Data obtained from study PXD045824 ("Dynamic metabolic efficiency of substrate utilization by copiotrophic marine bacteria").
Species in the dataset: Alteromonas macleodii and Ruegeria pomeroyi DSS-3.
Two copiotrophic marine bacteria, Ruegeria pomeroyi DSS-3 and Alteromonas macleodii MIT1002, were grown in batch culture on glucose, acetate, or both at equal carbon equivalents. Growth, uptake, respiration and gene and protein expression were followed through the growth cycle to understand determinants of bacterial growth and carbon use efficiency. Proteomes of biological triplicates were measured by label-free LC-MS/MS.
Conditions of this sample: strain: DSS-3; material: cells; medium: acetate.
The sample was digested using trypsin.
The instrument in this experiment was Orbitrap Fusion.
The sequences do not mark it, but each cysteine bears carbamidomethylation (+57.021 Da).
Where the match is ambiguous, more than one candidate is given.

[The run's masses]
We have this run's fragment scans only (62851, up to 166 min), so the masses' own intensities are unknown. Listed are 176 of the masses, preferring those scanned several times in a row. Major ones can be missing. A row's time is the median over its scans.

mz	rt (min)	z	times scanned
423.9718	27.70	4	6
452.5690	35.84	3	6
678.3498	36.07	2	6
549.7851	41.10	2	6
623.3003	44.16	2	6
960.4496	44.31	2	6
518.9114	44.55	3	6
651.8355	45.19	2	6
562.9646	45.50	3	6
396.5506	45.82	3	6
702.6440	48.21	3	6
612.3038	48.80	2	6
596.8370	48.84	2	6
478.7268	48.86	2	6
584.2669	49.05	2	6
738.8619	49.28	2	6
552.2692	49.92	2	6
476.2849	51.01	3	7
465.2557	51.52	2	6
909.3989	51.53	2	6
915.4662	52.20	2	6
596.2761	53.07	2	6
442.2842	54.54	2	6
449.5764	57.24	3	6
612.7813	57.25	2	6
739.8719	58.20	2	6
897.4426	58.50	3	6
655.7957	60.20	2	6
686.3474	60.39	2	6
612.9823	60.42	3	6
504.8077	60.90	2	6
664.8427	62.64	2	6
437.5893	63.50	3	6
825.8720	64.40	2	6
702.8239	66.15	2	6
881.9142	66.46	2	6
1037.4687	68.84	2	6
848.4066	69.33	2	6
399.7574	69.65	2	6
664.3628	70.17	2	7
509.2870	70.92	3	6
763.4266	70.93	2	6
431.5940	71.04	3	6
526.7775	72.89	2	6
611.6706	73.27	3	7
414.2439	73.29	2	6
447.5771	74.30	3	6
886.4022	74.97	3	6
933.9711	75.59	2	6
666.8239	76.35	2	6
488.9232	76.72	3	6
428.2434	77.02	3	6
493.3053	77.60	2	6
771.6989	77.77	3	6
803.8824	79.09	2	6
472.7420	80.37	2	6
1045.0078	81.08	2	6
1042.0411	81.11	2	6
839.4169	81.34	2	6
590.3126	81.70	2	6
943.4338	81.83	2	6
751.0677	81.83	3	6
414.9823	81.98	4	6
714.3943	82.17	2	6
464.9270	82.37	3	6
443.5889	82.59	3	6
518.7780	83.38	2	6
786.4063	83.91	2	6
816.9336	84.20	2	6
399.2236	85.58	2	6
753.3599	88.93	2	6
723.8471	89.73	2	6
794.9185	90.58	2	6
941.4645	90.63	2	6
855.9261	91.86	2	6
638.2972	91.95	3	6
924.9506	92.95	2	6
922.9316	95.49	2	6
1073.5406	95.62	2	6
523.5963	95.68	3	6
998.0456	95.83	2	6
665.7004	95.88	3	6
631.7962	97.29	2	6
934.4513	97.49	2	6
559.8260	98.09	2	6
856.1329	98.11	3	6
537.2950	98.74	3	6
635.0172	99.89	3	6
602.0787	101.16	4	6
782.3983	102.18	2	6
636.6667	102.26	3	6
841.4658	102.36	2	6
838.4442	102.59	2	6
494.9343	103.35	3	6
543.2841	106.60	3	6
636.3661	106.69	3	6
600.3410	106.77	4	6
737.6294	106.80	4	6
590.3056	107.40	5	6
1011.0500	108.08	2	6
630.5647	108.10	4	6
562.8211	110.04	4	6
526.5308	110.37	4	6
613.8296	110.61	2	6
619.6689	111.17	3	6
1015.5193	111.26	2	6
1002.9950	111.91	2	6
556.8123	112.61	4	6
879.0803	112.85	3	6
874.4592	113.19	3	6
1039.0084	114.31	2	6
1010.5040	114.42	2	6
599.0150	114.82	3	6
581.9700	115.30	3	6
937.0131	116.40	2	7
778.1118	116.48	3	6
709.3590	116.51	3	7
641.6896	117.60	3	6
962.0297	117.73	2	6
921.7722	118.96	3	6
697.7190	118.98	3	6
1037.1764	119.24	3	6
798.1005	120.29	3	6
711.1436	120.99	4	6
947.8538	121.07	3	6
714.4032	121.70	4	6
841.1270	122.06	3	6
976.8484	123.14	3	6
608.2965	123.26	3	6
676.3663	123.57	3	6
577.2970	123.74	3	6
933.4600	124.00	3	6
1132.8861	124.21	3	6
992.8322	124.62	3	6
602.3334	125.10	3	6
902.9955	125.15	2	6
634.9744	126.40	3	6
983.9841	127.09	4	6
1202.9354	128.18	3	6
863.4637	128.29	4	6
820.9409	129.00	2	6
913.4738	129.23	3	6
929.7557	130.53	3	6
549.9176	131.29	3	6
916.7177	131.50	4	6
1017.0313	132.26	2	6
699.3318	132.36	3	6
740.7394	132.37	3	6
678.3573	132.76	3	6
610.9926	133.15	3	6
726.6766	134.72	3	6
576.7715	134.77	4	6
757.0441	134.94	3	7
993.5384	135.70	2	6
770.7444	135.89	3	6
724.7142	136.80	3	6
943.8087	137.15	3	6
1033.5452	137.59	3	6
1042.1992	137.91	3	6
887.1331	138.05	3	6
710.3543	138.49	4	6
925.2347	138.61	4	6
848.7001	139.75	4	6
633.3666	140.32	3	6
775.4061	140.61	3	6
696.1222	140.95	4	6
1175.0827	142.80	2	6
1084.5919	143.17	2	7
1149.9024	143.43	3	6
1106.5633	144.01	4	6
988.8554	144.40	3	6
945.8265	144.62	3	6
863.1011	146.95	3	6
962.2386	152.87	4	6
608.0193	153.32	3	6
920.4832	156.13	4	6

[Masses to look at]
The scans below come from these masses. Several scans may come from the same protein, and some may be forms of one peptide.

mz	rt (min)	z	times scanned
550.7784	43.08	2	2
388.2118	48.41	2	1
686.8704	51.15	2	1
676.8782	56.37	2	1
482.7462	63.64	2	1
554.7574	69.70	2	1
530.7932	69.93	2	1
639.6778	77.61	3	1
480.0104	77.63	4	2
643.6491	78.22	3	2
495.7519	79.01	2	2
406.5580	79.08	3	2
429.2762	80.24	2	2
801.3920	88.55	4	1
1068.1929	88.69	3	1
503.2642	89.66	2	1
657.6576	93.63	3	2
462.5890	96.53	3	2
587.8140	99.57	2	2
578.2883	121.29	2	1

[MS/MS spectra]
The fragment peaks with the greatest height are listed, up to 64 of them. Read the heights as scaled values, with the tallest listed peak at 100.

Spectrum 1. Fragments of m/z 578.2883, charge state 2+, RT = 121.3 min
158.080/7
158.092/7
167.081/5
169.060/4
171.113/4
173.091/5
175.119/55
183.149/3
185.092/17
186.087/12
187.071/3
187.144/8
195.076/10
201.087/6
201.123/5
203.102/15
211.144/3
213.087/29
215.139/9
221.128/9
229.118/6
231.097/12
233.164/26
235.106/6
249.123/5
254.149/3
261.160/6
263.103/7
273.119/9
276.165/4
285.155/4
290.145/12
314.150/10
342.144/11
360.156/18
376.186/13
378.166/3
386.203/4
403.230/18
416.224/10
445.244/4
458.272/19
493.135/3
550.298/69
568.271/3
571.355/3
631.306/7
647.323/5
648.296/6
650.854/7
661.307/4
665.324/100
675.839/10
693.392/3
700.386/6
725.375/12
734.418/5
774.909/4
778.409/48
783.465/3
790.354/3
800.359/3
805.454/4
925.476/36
Annotated peaks: y1 +R 175.119, y2 +D 290.145, y3 +I 403.230, y4 +F 550.298, y5 +D 665.324, y6 +L 778.409, y7 +F 925.476, b2 +ET 231.097, b3 +F 378.166, y1-17 158.092, y2-17 273.119, y3-17 386.203, y5-17 648.296, b2-18 213.087, b3-18 360.156, a2 203.102, LD-28 internal 201.123, TF-28 internal 221.128, LD internal 229.118, FL-28 internal 233.164, DF-28 internal 235.106, TF internal 249.123, FL internal 261.160, DF internal 263.103, FLD internal 376.186
Top hit: ETFLDFIDR, probability 0.99

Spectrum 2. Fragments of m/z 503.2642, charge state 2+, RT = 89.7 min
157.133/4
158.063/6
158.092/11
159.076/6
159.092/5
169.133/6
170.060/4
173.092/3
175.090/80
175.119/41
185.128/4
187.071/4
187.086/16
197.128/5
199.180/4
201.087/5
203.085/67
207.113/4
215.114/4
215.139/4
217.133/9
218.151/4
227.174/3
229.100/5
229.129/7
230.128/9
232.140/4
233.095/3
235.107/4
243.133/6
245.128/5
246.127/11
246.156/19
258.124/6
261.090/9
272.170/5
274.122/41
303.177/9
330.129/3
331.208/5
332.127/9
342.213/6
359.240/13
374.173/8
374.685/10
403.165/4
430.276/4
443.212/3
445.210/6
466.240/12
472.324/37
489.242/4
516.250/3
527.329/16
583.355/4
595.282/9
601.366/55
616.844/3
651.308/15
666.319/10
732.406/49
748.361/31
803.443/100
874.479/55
Annotated peaks: y1 +R 175.119, y2 +A 246.156, y3 +L 359.240, y4 +L 472.324, y5 +E 601.366, y6 +M 732.406, y7 +A 803.443, y8 +A 874.479, b2 +MA 203.085, b3 +A 274.122, y1-17 158.092, y2-17 229.129, y3-17 342.213, y5-18 583.355, a2 175.090, a3 246.127, LA-28 internal 157.133, LA internal 185.128, LL-28 internal 199.180, LL internal 227.174, ME-28 internal 233.095, ME internal 261.090, AME internal 332.127, MEL internal 374.173, AAME internal 403.165, AMEL internal 445.210
Top hit: MAAMELLAR, probability 0.99
Probably mixed in: IEEALGEVAEYAGR, 3+, precursor 502.92. Ions: y2 232.140, b2 243.133, y3 303.177, b4 443.212, y4 466.240, y5 595.282, y6 666.319

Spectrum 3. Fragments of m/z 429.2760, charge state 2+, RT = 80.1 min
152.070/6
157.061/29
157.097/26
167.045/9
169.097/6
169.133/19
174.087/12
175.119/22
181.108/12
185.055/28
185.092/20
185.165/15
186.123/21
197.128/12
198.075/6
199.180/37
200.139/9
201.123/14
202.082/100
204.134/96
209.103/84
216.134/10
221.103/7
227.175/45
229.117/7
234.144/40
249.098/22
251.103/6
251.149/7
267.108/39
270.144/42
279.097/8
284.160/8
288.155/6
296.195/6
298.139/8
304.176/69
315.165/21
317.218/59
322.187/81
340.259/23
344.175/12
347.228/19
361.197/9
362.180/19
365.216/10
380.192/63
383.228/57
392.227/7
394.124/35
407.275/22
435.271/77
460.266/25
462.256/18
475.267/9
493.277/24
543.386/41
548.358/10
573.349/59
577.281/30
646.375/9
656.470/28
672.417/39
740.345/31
Annotated peaks: y2 +GK 204.134, y3 +L 317.218, y5 +IL 543.386, y6 +L 656.470, b2 +SN 202.082, b3 +L 315.165, y2-18 186.123, b2-17 185.055, b3-17 298.139, a2 174.087, LIL internal 340.259
Top hit: SNLILLGK, probability 0.95
Probably mixed in: HALIIYDDLSK, 3+, precursor 429.90. Ions: b2 209.103, y2 234.144, b3 322.187, y3 347.228, b4 435.271, y4 462.256, b5 548.358, y5 577.281, y6 740.345

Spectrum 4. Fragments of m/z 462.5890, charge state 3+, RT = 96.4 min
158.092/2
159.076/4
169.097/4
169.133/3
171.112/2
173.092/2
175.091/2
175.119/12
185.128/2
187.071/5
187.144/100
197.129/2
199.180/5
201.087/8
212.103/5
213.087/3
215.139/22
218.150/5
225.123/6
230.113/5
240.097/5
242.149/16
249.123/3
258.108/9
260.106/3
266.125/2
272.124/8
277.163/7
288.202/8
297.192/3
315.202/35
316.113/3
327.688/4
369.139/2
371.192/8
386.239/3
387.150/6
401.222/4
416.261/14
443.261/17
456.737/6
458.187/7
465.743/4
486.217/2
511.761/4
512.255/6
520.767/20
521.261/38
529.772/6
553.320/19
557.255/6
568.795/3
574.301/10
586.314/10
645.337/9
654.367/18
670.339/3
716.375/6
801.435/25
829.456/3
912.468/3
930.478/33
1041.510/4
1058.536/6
Annotated peaks: y1 +R 175.119, y2 +I 288.202, y3 +Q 416.261, y4 +H 553.320, y4^2 277.163, y5 +T 654.367, y5^2 327.688, y6 +F 801.435, y6^2 401.222, y7 +E 930.478, y7^2 465.743, y8 +Q 1058.536, y8^2 529.772, y9^2 +I 586.314, b2 +TL 215.139, y1-17 158.092, y7-18 912.468, y7-18^2 456.737, y8-17 1041.510, y8-18^2 520.767, y8-17^2 521.261, b2-18 197.129, a2 187.144, IQ internal 242.149, FT internal 249.123, HQ internal 266.125, IQE internal 371.192
Top hit: TLIQEFTHQIR, probability 0.99
Probably mixed in: ADAEAVLAAMGAPAK, 3+, precursor 462.57. Ions: b2 187.071, y2 218.150, b3 258.108, y3 315.202, y4 386.239, b4 387.150, y5 443.261, b5 458.187, b6 557.255, y6 574.301, y7 645.337, b7 670.339, y8 716.375, y9 829.456

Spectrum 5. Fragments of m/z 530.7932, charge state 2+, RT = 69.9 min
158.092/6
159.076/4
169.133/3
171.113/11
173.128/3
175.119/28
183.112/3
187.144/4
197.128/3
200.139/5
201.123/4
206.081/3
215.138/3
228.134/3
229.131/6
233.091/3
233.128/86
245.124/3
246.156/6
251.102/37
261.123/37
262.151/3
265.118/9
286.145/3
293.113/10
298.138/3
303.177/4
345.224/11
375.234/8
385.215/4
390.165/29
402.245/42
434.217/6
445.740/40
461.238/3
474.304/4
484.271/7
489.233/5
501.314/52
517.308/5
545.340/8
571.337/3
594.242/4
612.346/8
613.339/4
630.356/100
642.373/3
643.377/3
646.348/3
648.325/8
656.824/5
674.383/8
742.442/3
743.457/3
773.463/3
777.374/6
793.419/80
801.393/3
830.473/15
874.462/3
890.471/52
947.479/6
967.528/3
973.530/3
Annotated peaks: y1 +R 175.119, y2 +A 246.156, y3 +V 345.224, y4 +G 402.245, y5 +V 501.314, y6 +E 630.356, y7 +Y 793.419, y8 +P 890.471, y8^2 445.740, b2 +GI 171.113, y1-17 158.092, y2-17 229.131, y4-17 385.215, y6-18 612.346, GVA internal 228.134, PY-28 internal 233.128, PY internal 261.123, YE-28 internal 265.118, YE internal 293.113, PYE internal 390.165, PYEV internal 489.233
Top hit: GIPYEVGVAR, probability 0.99

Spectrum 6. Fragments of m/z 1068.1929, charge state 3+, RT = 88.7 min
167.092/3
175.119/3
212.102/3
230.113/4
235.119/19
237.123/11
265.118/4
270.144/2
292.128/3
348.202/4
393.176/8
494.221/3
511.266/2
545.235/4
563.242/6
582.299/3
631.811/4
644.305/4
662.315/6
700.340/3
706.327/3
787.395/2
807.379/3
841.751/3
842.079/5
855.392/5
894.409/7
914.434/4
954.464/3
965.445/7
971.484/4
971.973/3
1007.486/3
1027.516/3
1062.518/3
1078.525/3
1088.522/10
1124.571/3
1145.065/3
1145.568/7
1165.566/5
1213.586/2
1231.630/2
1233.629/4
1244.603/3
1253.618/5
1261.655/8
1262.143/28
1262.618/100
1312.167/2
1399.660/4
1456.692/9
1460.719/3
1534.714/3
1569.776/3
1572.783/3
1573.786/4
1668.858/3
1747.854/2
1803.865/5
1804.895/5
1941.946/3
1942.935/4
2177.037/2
Annotated peaks: y1 +R 175.119, y6 706.327, y7 +T 807.379, y8 +S 894.409, y9 +A 965.445, y10 +L 1078.525, y11 +S 1165.566, y12 +P 1262.618, y12^2 631.811, y13 +H 1399.660, y13^2 700.340, y14 +G 1456.692, y15 +I 1569.776, y16 +V 1668.858, y19 +TGD 1941.946, y19^2 971.484, y21^2 +YA 1088.522, y22^2 +I 1145.065, y23^2 +H 1213.586, b2 +TY 265.118, b3 +Q 393.176, b4 +T 494.221, b8 914.434, b9 +I 1027.516, b14 1534.714, b17 +VIG 1803.865, y24-17^2 1253.618, y28-18^2 1460.719, b5-18 563.242, b6-18 662.315, b11-17 1244.603, a2 237.123, parent-17^3 1062.518, QT-18 internal 212.102, QT internal 230.113, PH internal 235.119, YQ internal 292.128, PHI internal 348.202, PHIY internal 511.266, PHIYA internal 582.299, y19 M+1 1942.935
Top hit: TYQTSVPHIYATGDVIGHPSLASTSMQQGR, probability 0.99

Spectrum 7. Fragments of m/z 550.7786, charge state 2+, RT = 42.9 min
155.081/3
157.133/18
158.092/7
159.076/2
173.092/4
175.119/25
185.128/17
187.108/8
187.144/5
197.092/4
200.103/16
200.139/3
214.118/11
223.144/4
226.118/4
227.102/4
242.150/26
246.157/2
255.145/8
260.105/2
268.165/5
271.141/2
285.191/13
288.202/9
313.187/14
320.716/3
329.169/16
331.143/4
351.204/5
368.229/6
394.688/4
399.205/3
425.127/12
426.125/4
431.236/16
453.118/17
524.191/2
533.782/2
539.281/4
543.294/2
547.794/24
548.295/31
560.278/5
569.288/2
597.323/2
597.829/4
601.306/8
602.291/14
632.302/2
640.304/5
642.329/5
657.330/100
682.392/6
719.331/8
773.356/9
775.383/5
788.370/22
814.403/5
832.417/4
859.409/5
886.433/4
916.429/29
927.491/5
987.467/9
Annotated peaks: y1 +R 175.119, y2 +A 246.157, y4 +GQ 431.236, y5 +E 560.278, y6 +P 657.330, y6^2 329.169, y7 +M 788.370, y7^2 394.688, y8 +A 859.409, y9 +G 916.429, y10 +A 987.467, b2 +LA 185.128, b3 +G 242.150, b4 +A 313.187, y1-17 158.092, y6-17 640.304, a2 157.133, a4 285.191, QA internal 200.103, PE internal 227.102, GAM internal 260.105, AGAM internal 331.143
Top hit: LAGAMPEGQAR, probability 0.99

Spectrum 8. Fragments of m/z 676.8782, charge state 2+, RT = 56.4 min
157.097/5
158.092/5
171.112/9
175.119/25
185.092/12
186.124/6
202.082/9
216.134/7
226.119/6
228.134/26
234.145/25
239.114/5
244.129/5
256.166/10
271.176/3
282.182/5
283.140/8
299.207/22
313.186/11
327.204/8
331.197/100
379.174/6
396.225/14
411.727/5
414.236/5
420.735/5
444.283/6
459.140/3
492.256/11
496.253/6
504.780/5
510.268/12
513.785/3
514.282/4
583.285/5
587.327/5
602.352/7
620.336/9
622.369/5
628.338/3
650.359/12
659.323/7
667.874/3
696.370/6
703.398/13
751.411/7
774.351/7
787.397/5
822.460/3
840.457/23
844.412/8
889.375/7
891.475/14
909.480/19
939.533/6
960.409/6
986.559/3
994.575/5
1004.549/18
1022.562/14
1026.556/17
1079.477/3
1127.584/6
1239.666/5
Annotated peaks: y2 +SK 234.145, y3 +P 331.197, y4 +I 444.283, y6 +GT 602.352, y7 +T 703.398, y8 +H 840.457, y8^2 420.735, y9 +V 939.533, y10 +S 1026.556, y10^2 513.785, y13 +GGV 1239.666, y13^2 620.336, b2 +LG 171.112, b3 +G 228.134, b4 +V 327.204, b5 +S 414.236, b7 +VH 650.359, b8 +T 751.411, b10 +GT 909.480, b11 +I 1022.562, y2-18 216.134, y3-18 313.186, y8-18^2 411.727, y10-18^2 504.780, b5-18 396.225, b10-18 891.475, b11-18 1004.549, a4 299.207, a7 622.369, parent-18^2 667.874, GV internal 157.097, PS internal 185.092, GVS-18 internal 226.119, HT internal 239.114, GVS internal 244.129
Top hit: LGGVSVHTGTIPSK, probability 0.99

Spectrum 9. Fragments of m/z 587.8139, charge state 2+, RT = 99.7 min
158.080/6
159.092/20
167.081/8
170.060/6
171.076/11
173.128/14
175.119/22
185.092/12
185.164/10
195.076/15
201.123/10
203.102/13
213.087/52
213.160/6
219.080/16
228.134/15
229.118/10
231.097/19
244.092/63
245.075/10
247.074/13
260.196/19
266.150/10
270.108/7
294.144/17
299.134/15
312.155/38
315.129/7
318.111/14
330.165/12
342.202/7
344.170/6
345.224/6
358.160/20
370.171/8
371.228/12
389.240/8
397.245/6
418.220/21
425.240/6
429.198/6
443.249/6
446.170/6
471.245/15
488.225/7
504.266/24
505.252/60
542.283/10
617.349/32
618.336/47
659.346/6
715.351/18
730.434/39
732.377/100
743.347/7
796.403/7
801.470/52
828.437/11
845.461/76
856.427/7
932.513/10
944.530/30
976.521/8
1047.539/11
Annotated peaks: y1 +R 175.119, y3 +GW 418.220, y4 +S 505.252, y5 +L 618.336, y6 +N 732.377, y7 +L 845.461, y8 +V 944.530, b2 +ET 231.097, b3 +V 330.165, b4 +L 443.249, y2-17 344.170, y4-17 488.225, y6-17 715.351, y7-17 828.437, b2-18 213.087, b3-18 312.155, b4-18 425.240, a2 203.102, TV-28 internal 173.128, VL-28 internal 185.164, TV internal 201.123, VL internal 213.160, LN internal 228.134, immonium W 159.092
Top hit: ETVLNLSGWR, probability 0.99
Probably mixed in: GADMALLDEIK, 2+, precursor 588.30. Ions: b3 244.092, y2 260.196, y3 389.240, b5 446.170, y4 504.266, y5 617.349, y6 730.434, y7 801.470, y8 932.513, y9 1047.539

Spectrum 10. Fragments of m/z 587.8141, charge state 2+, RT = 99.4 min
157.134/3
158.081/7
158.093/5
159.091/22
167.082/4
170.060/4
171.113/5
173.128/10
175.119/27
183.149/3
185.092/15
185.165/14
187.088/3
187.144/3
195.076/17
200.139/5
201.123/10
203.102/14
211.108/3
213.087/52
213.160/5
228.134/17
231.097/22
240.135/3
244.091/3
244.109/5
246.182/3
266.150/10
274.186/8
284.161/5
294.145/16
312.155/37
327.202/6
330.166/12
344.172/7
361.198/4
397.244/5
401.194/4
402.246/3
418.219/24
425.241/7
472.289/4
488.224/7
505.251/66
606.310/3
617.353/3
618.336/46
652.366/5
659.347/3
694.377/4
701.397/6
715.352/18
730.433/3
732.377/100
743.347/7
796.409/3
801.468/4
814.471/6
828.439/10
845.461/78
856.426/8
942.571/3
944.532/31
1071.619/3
Same precursor as scan 9 and at about the same time. Shared peaks include that scan's b3, y1, y3, y4, y5, y6, y7 and y8.
Annotated peaks: y1 +R 175.119, y2 +W 361.198, y3 +G 418.219, y4 +S 505.251, y5 +L 618.336, y6 +N 732.377, y7 +L 845.461, y8 +V 944.532, b2 +ET 231.097, b3 +V 330.166, y1-17 158.093, y2-17 344.172, y3-17 401.194, y4-17 488.224, y6-17 715.352, y7-17 828.439, b2-18 213.087, b3-18 312.155, b4-18 425.241, b6-18 652.366, a2 203.102, TV-28 internal 173.128, VL-28 internal 185.165, LN-28 internal 200.139, TV internal 201.123, VL internal 213.160, LN internal 228.134, GW internal 244.109, VLN internal 327.202, immonium W 159.091
Top hit: ETVLNLSGWR, probability 0.99
Probably mixed in: GADMALLDEIK, 2+, precursor 588.30. Ions: b3 244.091, y5 617.353, y6 730.433, y7 801.468

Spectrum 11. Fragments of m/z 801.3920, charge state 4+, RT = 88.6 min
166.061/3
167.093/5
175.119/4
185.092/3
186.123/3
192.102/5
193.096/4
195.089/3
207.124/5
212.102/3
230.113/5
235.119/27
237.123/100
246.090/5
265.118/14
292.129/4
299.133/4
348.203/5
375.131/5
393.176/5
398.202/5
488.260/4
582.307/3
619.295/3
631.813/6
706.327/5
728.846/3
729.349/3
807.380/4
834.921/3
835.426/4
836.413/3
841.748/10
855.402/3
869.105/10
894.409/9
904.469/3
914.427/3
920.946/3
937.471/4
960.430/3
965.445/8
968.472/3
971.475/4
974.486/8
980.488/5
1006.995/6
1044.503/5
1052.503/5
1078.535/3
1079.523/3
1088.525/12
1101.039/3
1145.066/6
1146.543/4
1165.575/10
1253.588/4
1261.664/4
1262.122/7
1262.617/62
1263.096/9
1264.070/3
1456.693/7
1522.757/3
Same neutral mass as scan 6, in a different charge state and at about the same time. The peaks in common include that scan's y10, y11, y12, y12^2, y14, y19^2, y21^2 and y22^2.
Annotated peaks: y1 +R 175.119, y4 +QQG 488.260, y5 +M 619.295, y6 +S 706.327, y7 +T 807.380, y8 +S 894.409, y9 +A 965.445, y10 +L 1078.535, y11 +S 1165.575, y12 +P 1262.617, y12^2 631.813, y14 +GH 1456.693, y14^2 728.846, y16^2 +VI 834.921, y18^2 +GD 920.946, y19^2 +T 971.475, y20^2 +A 1006.995, y21^2 +Y 1088.525, y22^2 +I 1145.066, y24^2 +PH 1262.122, y24^3 841.748, y27^3 +TSV 937.471, b2 +TY 265.118, b3 +Q 393.176, b8 914.427, y21-18^2 1079.523, a2 237.123, GH-28 internal 167.093, PS internal 185.092, GH internal 195.089, PH-28 internal 207.124, QT-18 internal 212.102, QT internal 230.113, PH internal 235.119, YQ internal 292.129, PHI internal 348.203, PHIYA internal 582.307, y14^2 M+1 729.349, y16^2 M+1 835.426
Top hit: TYQTSVPHIYATGDVIGHPSLASTSMQQGR, probability 0.99

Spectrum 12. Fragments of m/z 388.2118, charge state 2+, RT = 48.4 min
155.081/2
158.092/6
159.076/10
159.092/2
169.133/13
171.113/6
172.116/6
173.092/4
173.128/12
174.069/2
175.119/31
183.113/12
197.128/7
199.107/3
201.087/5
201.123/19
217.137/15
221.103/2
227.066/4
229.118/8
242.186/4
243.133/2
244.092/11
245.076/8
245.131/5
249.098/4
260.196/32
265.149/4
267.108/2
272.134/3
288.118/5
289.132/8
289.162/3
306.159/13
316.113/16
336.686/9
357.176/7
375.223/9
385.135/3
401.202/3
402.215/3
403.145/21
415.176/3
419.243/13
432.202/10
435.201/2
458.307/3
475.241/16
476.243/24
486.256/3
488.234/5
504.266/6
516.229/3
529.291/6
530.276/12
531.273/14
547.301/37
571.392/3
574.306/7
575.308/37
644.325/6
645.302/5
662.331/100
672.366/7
Annotated peaks: y2 +LK 260.196, y3 +D 375.223, y4 +E 504.266, y5 +A 575.308, y6 +S 662.331, b2 +IS 201.123, b4 +AE 401.202, b5 +D 516.229, y2-18 242.186, y4-18 486.256, y6-18 644.325, y6-17 645.302, b2-18 183.113, a2 173.128, a5 488.234, SAE internal 288.118, AED internal 316.113, SAED internal 403.145
Top hit: ISAEDLK, probability 0.99

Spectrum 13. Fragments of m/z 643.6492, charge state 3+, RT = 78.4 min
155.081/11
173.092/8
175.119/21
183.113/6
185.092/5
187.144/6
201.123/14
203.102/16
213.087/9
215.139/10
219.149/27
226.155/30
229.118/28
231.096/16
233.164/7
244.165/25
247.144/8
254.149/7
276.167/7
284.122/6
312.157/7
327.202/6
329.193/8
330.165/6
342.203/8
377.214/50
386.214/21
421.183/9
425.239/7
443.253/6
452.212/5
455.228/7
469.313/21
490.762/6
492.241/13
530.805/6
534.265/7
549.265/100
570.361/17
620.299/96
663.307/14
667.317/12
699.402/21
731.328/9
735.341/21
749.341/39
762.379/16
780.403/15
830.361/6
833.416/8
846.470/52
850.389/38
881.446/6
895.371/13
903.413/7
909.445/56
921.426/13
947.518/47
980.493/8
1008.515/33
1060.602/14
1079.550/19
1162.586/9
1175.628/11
Annotated peaks: y1 +R 175.119, y2 +T 276.167, y3 +T 377.214, y4 +D 492.241, y5 +G 549.265, y6 +A 620.299, y7 +E 749.341, y8 +T 850.389, y9 +A 921.426, b2 +FV 247.144, b6 667.317, b7 +I 780.403, b8 +E 909.445, b8^2 455.228, b9 +V 1008.515, b10 +A 1079.550, y7-18 731.328, y9-18 903.413, y9-18^2 452.212, b11-18 1162.586, a2 219.149, a8 881.446, GP internal 155.081, AT internal 173.092, TT-18 internal 185.092, EV-28 internal 201.123, TT internal 203.102, TE-18 internal 213.087, EV internal 229.118, TE internal 231.096, VGP internal 254.149, IEV internal 342.203, GPHE internal 421.183
Top hit: FVGPHEIEVATEAGDTTR, probability 0.99

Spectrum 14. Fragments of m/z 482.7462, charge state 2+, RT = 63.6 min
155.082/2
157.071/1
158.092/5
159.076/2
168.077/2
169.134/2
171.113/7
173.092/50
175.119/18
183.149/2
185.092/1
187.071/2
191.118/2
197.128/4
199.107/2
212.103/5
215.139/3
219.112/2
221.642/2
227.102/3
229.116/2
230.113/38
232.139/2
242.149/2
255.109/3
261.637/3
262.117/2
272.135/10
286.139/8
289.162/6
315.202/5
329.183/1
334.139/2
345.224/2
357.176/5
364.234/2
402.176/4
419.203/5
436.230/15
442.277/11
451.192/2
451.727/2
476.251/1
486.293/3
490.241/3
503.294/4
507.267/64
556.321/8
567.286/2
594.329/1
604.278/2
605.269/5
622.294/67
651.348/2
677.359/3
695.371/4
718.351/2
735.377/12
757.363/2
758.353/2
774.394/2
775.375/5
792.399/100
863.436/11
Annotated peaks: y1 +R 175.119, y2 +N 289.162, y3 +F 436.230, y4 +A 507.267, y5 +D 622.294, y6 +L 735.377, y7 +G 792.399, y8 +A 863.436, b2 +TA 173.092, b3 +G 230.113, y1-17 158.092, y2-17 272.135, y3-17 419.203, y4-17 490.241, y5-18 604.278, y5-17 605.269, y6-17 718.351, y7-18 774.394, y7-17 775.375, b2-18 155.082, b3-18 212.103, DA-28 internal 159.076, GL internal 171.113, DA internal 187.071, AF-28 internal 191.118, AF internal 219.112, LD internal 229.116, AGL internal 242.149, FN internal 262.117, GLD internal 286.139, DAF internal 334.139, AGLD internal 357.176
Top hit: TAGLDAFNR, probability 0.99

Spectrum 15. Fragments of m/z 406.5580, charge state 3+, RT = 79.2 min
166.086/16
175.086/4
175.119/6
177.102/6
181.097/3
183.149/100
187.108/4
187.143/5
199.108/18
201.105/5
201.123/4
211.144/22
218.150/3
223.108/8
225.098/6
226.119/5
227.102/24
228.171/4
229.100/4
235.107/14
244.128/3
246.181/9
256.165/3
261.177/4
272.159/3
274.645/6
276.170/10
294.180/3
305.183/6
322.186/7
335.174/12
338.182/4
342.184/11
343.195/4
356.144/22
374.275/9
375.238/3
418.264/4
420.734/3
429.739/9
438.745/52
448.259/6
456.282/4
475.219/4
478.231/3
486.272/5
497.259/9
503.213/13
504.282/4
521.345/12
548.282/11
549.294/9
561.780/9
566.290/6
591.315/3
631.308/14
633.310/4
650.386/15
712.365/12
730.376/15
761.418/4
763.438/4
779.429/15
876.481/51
Annotated peaks: y2 +VK 246.181, y3 +K 374.275, y4 +F 521.345, y4^2 261.177, y5 +E 650.386, y6 +E 779.429, y7 +P 876.481, y7^2 438.745, b2 +MP 229.100, b3 +I 342.184, y2-18 228.171, y6-18 761.418, y7-18^2 429.739, b8-17^2 478.231, a2 201.105, PEE internal 356.144, FKV internal 375.238, PEEF internal 503.213, EFKV internal 504.282, PEEFK internal 631.308, PEEFKV internal 730.376
Top hit: MPIPEEFKVK, probability 0.99
Probably mixed in: LDKVLTTLGMK, 3+, precursor 406.91. Ions: y3 335.174, y4 448.259, b4 456.282, y7 763.438

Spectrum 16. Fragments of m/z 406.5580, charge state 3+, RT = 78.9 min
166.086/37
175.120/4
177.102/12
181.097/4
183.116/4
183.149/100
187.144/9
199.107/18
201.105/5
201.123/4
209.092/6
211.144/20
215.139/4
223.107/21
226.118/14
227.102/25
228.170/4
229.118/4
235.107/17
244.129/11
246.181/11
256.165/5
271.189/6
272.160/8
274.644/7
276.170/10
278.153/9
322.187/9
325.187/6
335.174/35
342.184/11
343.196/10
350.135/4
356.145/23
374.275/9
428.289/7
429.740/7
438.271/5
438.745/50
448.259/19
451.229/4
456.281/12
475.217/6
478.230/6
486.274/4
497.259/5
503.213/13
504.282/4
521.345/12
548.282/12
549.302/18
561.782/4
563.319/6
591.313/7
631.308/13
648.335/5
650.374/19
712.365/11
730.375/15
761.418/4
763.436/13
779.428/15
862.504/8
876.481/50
The same precursor as scan 15 and at about the same time. Recurring here: scan 15's b3, y2, y3, y4, y6, y7 and y7^2.
Annotated peaks: y2 +VK 246.181, y3 +K 374.275, y4 +F 521.345, y6 +EE 779.428, y7 +P 876.481, y7^2 438.745, b3 +MPI 342.184, y2-18 228.170, y6-18 761.418, y7-18^2 429.740, b8-17^2 478.230, a2 201.105, PEE internal 356.145, PEEF internal 503.213, EFKV internal 504.282, PEEFK internal 631.308, PEEFKV internal 730.375
Top hit: MPIPEEFKVK, probability 0.99
Probably mixed in: LDKVLTTLGMK, 3+, precursor 406.91. Ions: b2 229.118, y2 278.153, y3 335.174, y4 448.259, b4 456.281, y5 549.302, y7 763.436, y8 862.504

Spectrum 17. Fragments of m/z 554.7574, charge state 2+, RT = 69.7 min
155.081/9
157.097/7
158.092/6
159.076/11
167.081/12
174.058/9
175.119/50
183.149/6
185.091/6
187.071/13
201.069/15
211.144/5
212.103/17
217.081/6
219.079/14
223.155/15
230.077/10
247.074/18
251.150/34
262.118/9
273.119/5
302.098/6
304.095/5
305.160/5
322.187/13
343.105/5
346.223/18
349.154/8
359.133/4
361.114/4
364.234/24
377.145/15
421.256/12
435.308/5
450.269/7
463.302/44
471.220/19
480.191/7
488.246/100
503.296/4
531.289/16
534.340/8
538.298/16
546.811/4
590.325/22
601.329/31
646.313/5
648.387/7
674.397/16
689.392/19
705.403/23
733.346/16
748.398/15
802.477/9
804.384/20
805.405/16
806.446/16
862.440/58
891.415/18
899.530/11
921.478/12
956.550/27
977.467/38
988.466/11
Annotated peaks: y1 +R 175.119, y4 +PSE 488.246, y5 +I 601.329, y6 +F 748.398, y8 +GG 862.440, y9 +D 977.467, b2 +MD 247.074, b3 +G 304.095, b4 +G 361.114, y1-17 158.092, y4-17 471.220, b4-18 343.105, a2 219.079, DGG internal 230.077, GGF internal 262.118, DGGF internal 377.145
Top hit: MDGGFIPSER, probability 0.99
Probably mixed in: HLIVPNPSASDQLDR, 3+, precursor 554.63. Ions: b2 251.150, b3 364.234, b4 463.302, y4 531.289, y5 646.313, b6 674.397, y6 733.346, y7 804.384, y8 891.415, y9 988.466

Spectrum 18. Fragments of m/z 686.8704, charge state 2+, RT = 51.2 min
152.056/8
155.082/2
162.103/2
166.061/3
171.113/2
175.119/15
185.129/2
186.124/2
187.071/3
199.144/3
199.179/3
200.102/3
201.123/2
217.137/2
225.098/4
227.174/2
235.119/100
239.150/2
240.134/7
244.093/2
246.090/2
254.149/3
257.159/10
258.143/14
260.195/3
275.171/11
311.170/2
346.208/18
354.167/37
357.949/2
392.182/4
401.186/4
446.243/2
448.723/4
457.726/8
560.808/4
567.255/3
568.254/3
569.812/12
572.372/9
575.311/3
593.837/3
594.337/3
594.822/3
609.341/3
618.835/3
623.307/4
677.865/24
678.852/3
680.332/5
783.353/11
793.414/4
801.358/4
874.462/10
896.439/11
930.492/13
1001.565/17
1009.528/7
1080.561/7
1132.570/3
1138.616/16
Annotated peaks: y2 +QK 275.171, y3 +A 346.208, y5 +LL 572.372, y10 1001.565, y11 +H 1138.616, y11^2 569.812, b2 +HP 235.119, b8 801.358, b8^2 401.186, b9^2 +L 457.726, y2-18 257.159, y2-17 258.143, y11-18^2 560.808, y12-18^2 609.341, b3-18 354.167, b8-18 783.353, b8-18^2 392.182, b9-18 896.439, b9-18^2 448.723, b10-18 1009.528, b11-18 1080.561, parent-18^2 677.865, AV internal 171.113, LA internal 185.129, LL-28 internal 199.179, AQ internal 200.102, HS internal 225.098, LL internal 227.174
Top hit: HPHSGAVDLLAQK, probability 0.99

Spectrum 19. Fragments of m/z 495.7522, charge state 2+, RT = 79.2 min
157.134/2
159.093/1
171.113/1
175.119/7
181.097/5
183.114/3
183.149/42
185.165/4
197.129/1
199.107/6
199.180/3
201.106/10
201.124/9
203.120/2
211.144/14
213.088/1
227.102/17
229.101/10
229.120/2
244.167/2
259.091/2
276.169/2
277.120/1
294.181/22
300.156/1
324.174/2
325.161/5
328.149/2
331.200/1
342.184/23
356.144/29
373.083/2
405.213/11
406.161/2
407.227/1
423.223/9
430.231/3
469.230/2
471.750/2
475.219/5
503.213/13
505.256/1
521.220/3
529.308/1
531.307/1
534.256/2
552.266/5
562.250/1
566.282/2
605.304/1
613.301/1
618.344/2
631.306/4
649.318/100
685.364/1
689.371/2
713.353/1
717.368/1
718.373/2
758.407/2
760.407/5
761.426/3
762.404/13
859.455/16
Relative to scan 15, the neutral mass is about 227.16 Da lighter. Shared peaks include that scan's b2 and b3. Shifted by that mass, divided by the ion's charge: that scan's y4 to 294.181 (y2 here), y5 to 423.223 (y3 here), y6 to 552.266 (y4 here), y7 to 649.318 (y5 here), y7^2 to 325.161 (y5^2 here).
Annotated peaks: y2 +FK 294.181, y3 +E 423.223, y4 +E 552.266, y5 +P 649.318, y5^2 325.161, y6 +I 762.404, y7 +P 859.455, y7^2 430.231, b2 +MP 229.101, b3 +I 342.184, y2-18 276.169, y3-18 405.213, y4-18 534.256, y5-18 631.306, b3-18 324.174, a2 201.106, PI-28 internal 183.149, PE-28 internal 199.107, PI internal 211.144, PE internal 227.102, EE internal 259.091, EF internal 277.120, PEE internal 356.144, EEF internal 406.161, IPEE internal 469.230, PEEF internal 503.213, PIPEE internal 566.282, PIPEEF internal 713.353
Top hit: MPIPEEFK, probability 0.99

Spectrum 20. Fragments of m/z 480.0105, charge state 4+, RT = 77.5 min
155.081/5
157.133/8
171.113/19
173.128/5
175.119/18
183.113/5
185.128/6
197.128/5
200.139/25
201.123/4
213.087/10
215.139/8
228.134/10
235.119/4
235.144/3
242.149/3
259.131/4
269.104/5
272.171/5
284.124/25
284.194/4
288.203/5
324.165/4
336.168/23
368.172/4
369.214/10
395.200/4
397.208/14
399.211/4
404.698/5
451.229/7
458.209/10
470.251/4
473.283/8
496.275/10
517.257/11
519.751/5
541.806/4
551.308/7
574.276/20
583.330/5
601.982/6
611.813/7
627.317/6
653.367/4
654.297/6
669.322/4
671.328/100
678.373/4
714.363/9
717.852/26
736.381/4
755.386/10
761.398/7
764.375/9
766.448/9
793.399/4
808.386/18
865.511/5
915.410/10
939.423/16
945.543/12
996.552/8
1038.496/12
Annotated peaks: y1 +R 175.119, y4 +PMN 517.257, y4^2 259.131, y5 +G 574.276, y6 +P 671.328, y6^2 336.168, y7 +H 808.386, y7^2 404.698, y8 +M 939.423, y9 +V 1038.496, y9^2 519.751, y11^2 +AI 611.813, y12^2 +D 669.322, y13^2 +P 717.852, y17^3 601.982, b2 +LG 171.113, b3 +L 284.194, b8 766.448, y6-17 654.297, PG internal 155.081, LA-28 internal 157.133, LA internal 185.128, AK internal 200.139, PD internal 213.087, HP internal 235.119, GLA internal 242.149, MH internal 269.104, PDA internal 284.124, VMH internal 368.172, PDAI internal 397.208, PDAIV internal 496.275, PDAIVM internal 627.317
Top hit: LGLAKPDAIVMHPGPMNR, probability 0.99

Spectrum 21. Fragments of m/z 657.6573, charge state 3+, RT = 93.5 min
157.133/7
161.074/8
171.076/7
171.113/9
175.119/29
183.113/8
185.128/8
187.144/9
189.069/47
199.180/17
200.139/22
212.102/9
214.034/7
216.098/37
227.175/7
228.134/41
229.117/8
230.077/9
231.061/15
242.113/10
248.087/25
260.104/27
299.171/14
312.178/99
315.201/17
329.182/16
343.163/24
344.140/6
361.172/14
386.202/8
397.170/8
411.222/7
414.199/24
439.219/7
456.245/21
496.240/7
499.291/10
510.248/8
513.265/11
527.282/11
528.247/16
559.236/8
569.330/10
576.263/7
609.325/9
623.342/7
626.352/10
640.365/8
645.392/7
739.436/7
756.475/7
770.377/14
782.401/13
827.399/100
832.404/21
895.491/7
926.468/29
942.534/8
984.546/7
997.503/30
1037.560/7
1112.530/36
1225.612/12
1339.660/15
Annotated peaks: y1 +R 175.119, y2 +H 312.178, y4 +TD 528.247, y6 +LE 770.377, y7 +G 827.399, y7^2 414.199, y8 +V 926.468, y9 +A 997.503, y10 +D 1112.530, y11 +L 1225.612, y12 +N 1339.660, b2 +MG 189.069, b3 +A 260.104, a2 161.074, AL-28 internal 157.133, AV internal 171.113, AL internal 185.128, LN-28 internal 200.139, LN internal 228.134, LD internal 229.117, ALN internal 299.171, NLD internal 343.163, SALN internal 386.202
Top hit: MGATSALNLDAVGLETDHR, probability 0.99
Probably mixed in: LIDNIAVSQLND, 2+, precursor 657.85. Ions: b2 227.175, y2 248.087, y3 361.172, b4 456.245, b5 569.330, y5 576.263, b6 640.365, b7 739.436

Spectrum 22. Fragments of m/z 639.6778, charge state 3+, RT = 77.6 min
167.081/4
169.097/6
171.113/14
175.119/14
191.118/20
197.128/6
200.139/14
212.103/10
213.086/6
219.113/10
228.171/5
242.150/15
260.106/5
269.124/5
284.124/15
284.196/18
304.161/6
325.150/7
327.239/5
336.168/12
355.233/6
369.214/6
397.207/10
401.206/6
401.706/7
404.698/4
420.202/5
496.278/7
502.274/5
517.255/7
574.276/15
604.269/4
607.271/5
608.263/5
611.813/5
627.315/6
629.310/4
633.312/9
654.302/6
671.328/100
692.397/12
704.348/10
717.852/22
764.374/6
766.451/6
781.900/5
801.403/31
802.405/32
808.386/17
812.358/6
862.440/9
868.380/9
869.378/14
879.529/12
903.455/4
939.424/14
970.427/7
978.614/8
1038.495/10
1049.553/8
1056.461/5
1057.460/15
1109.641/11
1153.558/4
The same neutral mass as scan 20, at another charge and at about the same time. Shared peaks include scan 20's y6, y6^2, y7, y7^2, y8, y9, y11^2 and y13^2.
Annotated peaks: y1 +R 175.119, y3 +MN 420.202, y4 +P 517.255, y5 +G 574.276, y6 +P 671.328, y6^2 336.168, y7 +H 808.386, y7^2 404.698, y8 +M 939.424, y9 +V 1038.495, y11^2 +AI 611.813, y13^2 +PD 717.852, y14^2 +K 781.900, b2 +LG 171.113, b3 +L 284.196, b4 +A 355.233, b8 766.451, b9 +I 879.529, b11 +VM 1109.641, y6-17 654.302, a4 327.239, AK internal 200.139, PD internal 213.086, GLA internal 242.150, PDA internal 284.124, PDAI internal 397.207, PDAIV internal 496.278, PDAIVM internal 627.315
Top hit: LGLAKPDAIVMHPGPMNR, probability 0.99

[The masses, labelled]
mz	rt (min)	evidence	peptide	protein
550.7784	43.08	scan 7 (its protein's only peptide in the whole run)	LAGAMPEGQAR	Transcriptional regulator, LysR family (Q5LN33) (rests on one peptide)
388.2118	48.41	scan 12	ISAEDLK	sthA
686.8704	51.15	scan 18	HPHSGAVDLLAQK	pyrB
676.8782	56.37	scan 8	LGGVSVHTGTIPSK	sthA
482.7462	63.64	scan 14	TAGLDAFNR	sthA
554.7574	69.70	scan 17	MDGGFIPSER	pyrB
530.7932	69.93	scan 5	GIPYEVGVAR	sthA
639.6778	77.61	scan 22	LGLAKPDAIVMHPGPMNR	pyrB
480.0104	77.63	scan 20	LGLAKPDAIVMHPGPMNR	pyrB
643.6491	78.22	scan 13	FVGPHEIEVATEAGDTTR	sthA
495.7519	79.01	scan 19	MPIPEEFK	sthA
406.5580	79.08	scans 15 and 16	MPIPEEFKVK	sthA
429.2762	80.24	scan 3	SNLILLGK	pyrB
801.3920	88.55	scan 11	TYQTSVPHIYATGDVIGHPSLASTSMQQGR	sthA
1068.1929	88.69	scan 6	TYQTSVPHIYATGDVIGHPSLASTSMQQGR	sthA
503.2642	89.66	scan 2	MAAMELLAR	pyrB
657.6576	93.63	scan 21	MGATSALNLDAVGLETDHR	sthA
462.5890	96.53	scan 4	TLIQEFTHQIR	sthA
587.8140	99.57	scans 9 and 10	ETVLNLSGWR	sthA
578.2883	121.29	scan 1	ETFLDFIDR	sthA

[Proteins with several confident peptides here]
- Scans 1, 4, 5, 6, 8, 9, 10, 11, 12, 13, 14, 15, 16, 19 and 21: 12 peptides of Soluble pyridine nucleotide transhydrogenase (sthA, Q5LLU3). These scans cover residues 40-53, 57-66, 81-87, 119-136, 209-228, 272-290, 299-328, 370-379 and 453-471 of its 475 residues.
- Scans 2, 3, 17, 18, 20 and 22: 5 peptides of Aspartate carbamoyltransferase catalytic subunit (pyrB, Q5LX75). These scans cover residues 109-121, 173-180, 229-238, 251-268 and 297-305 of its 311 residues.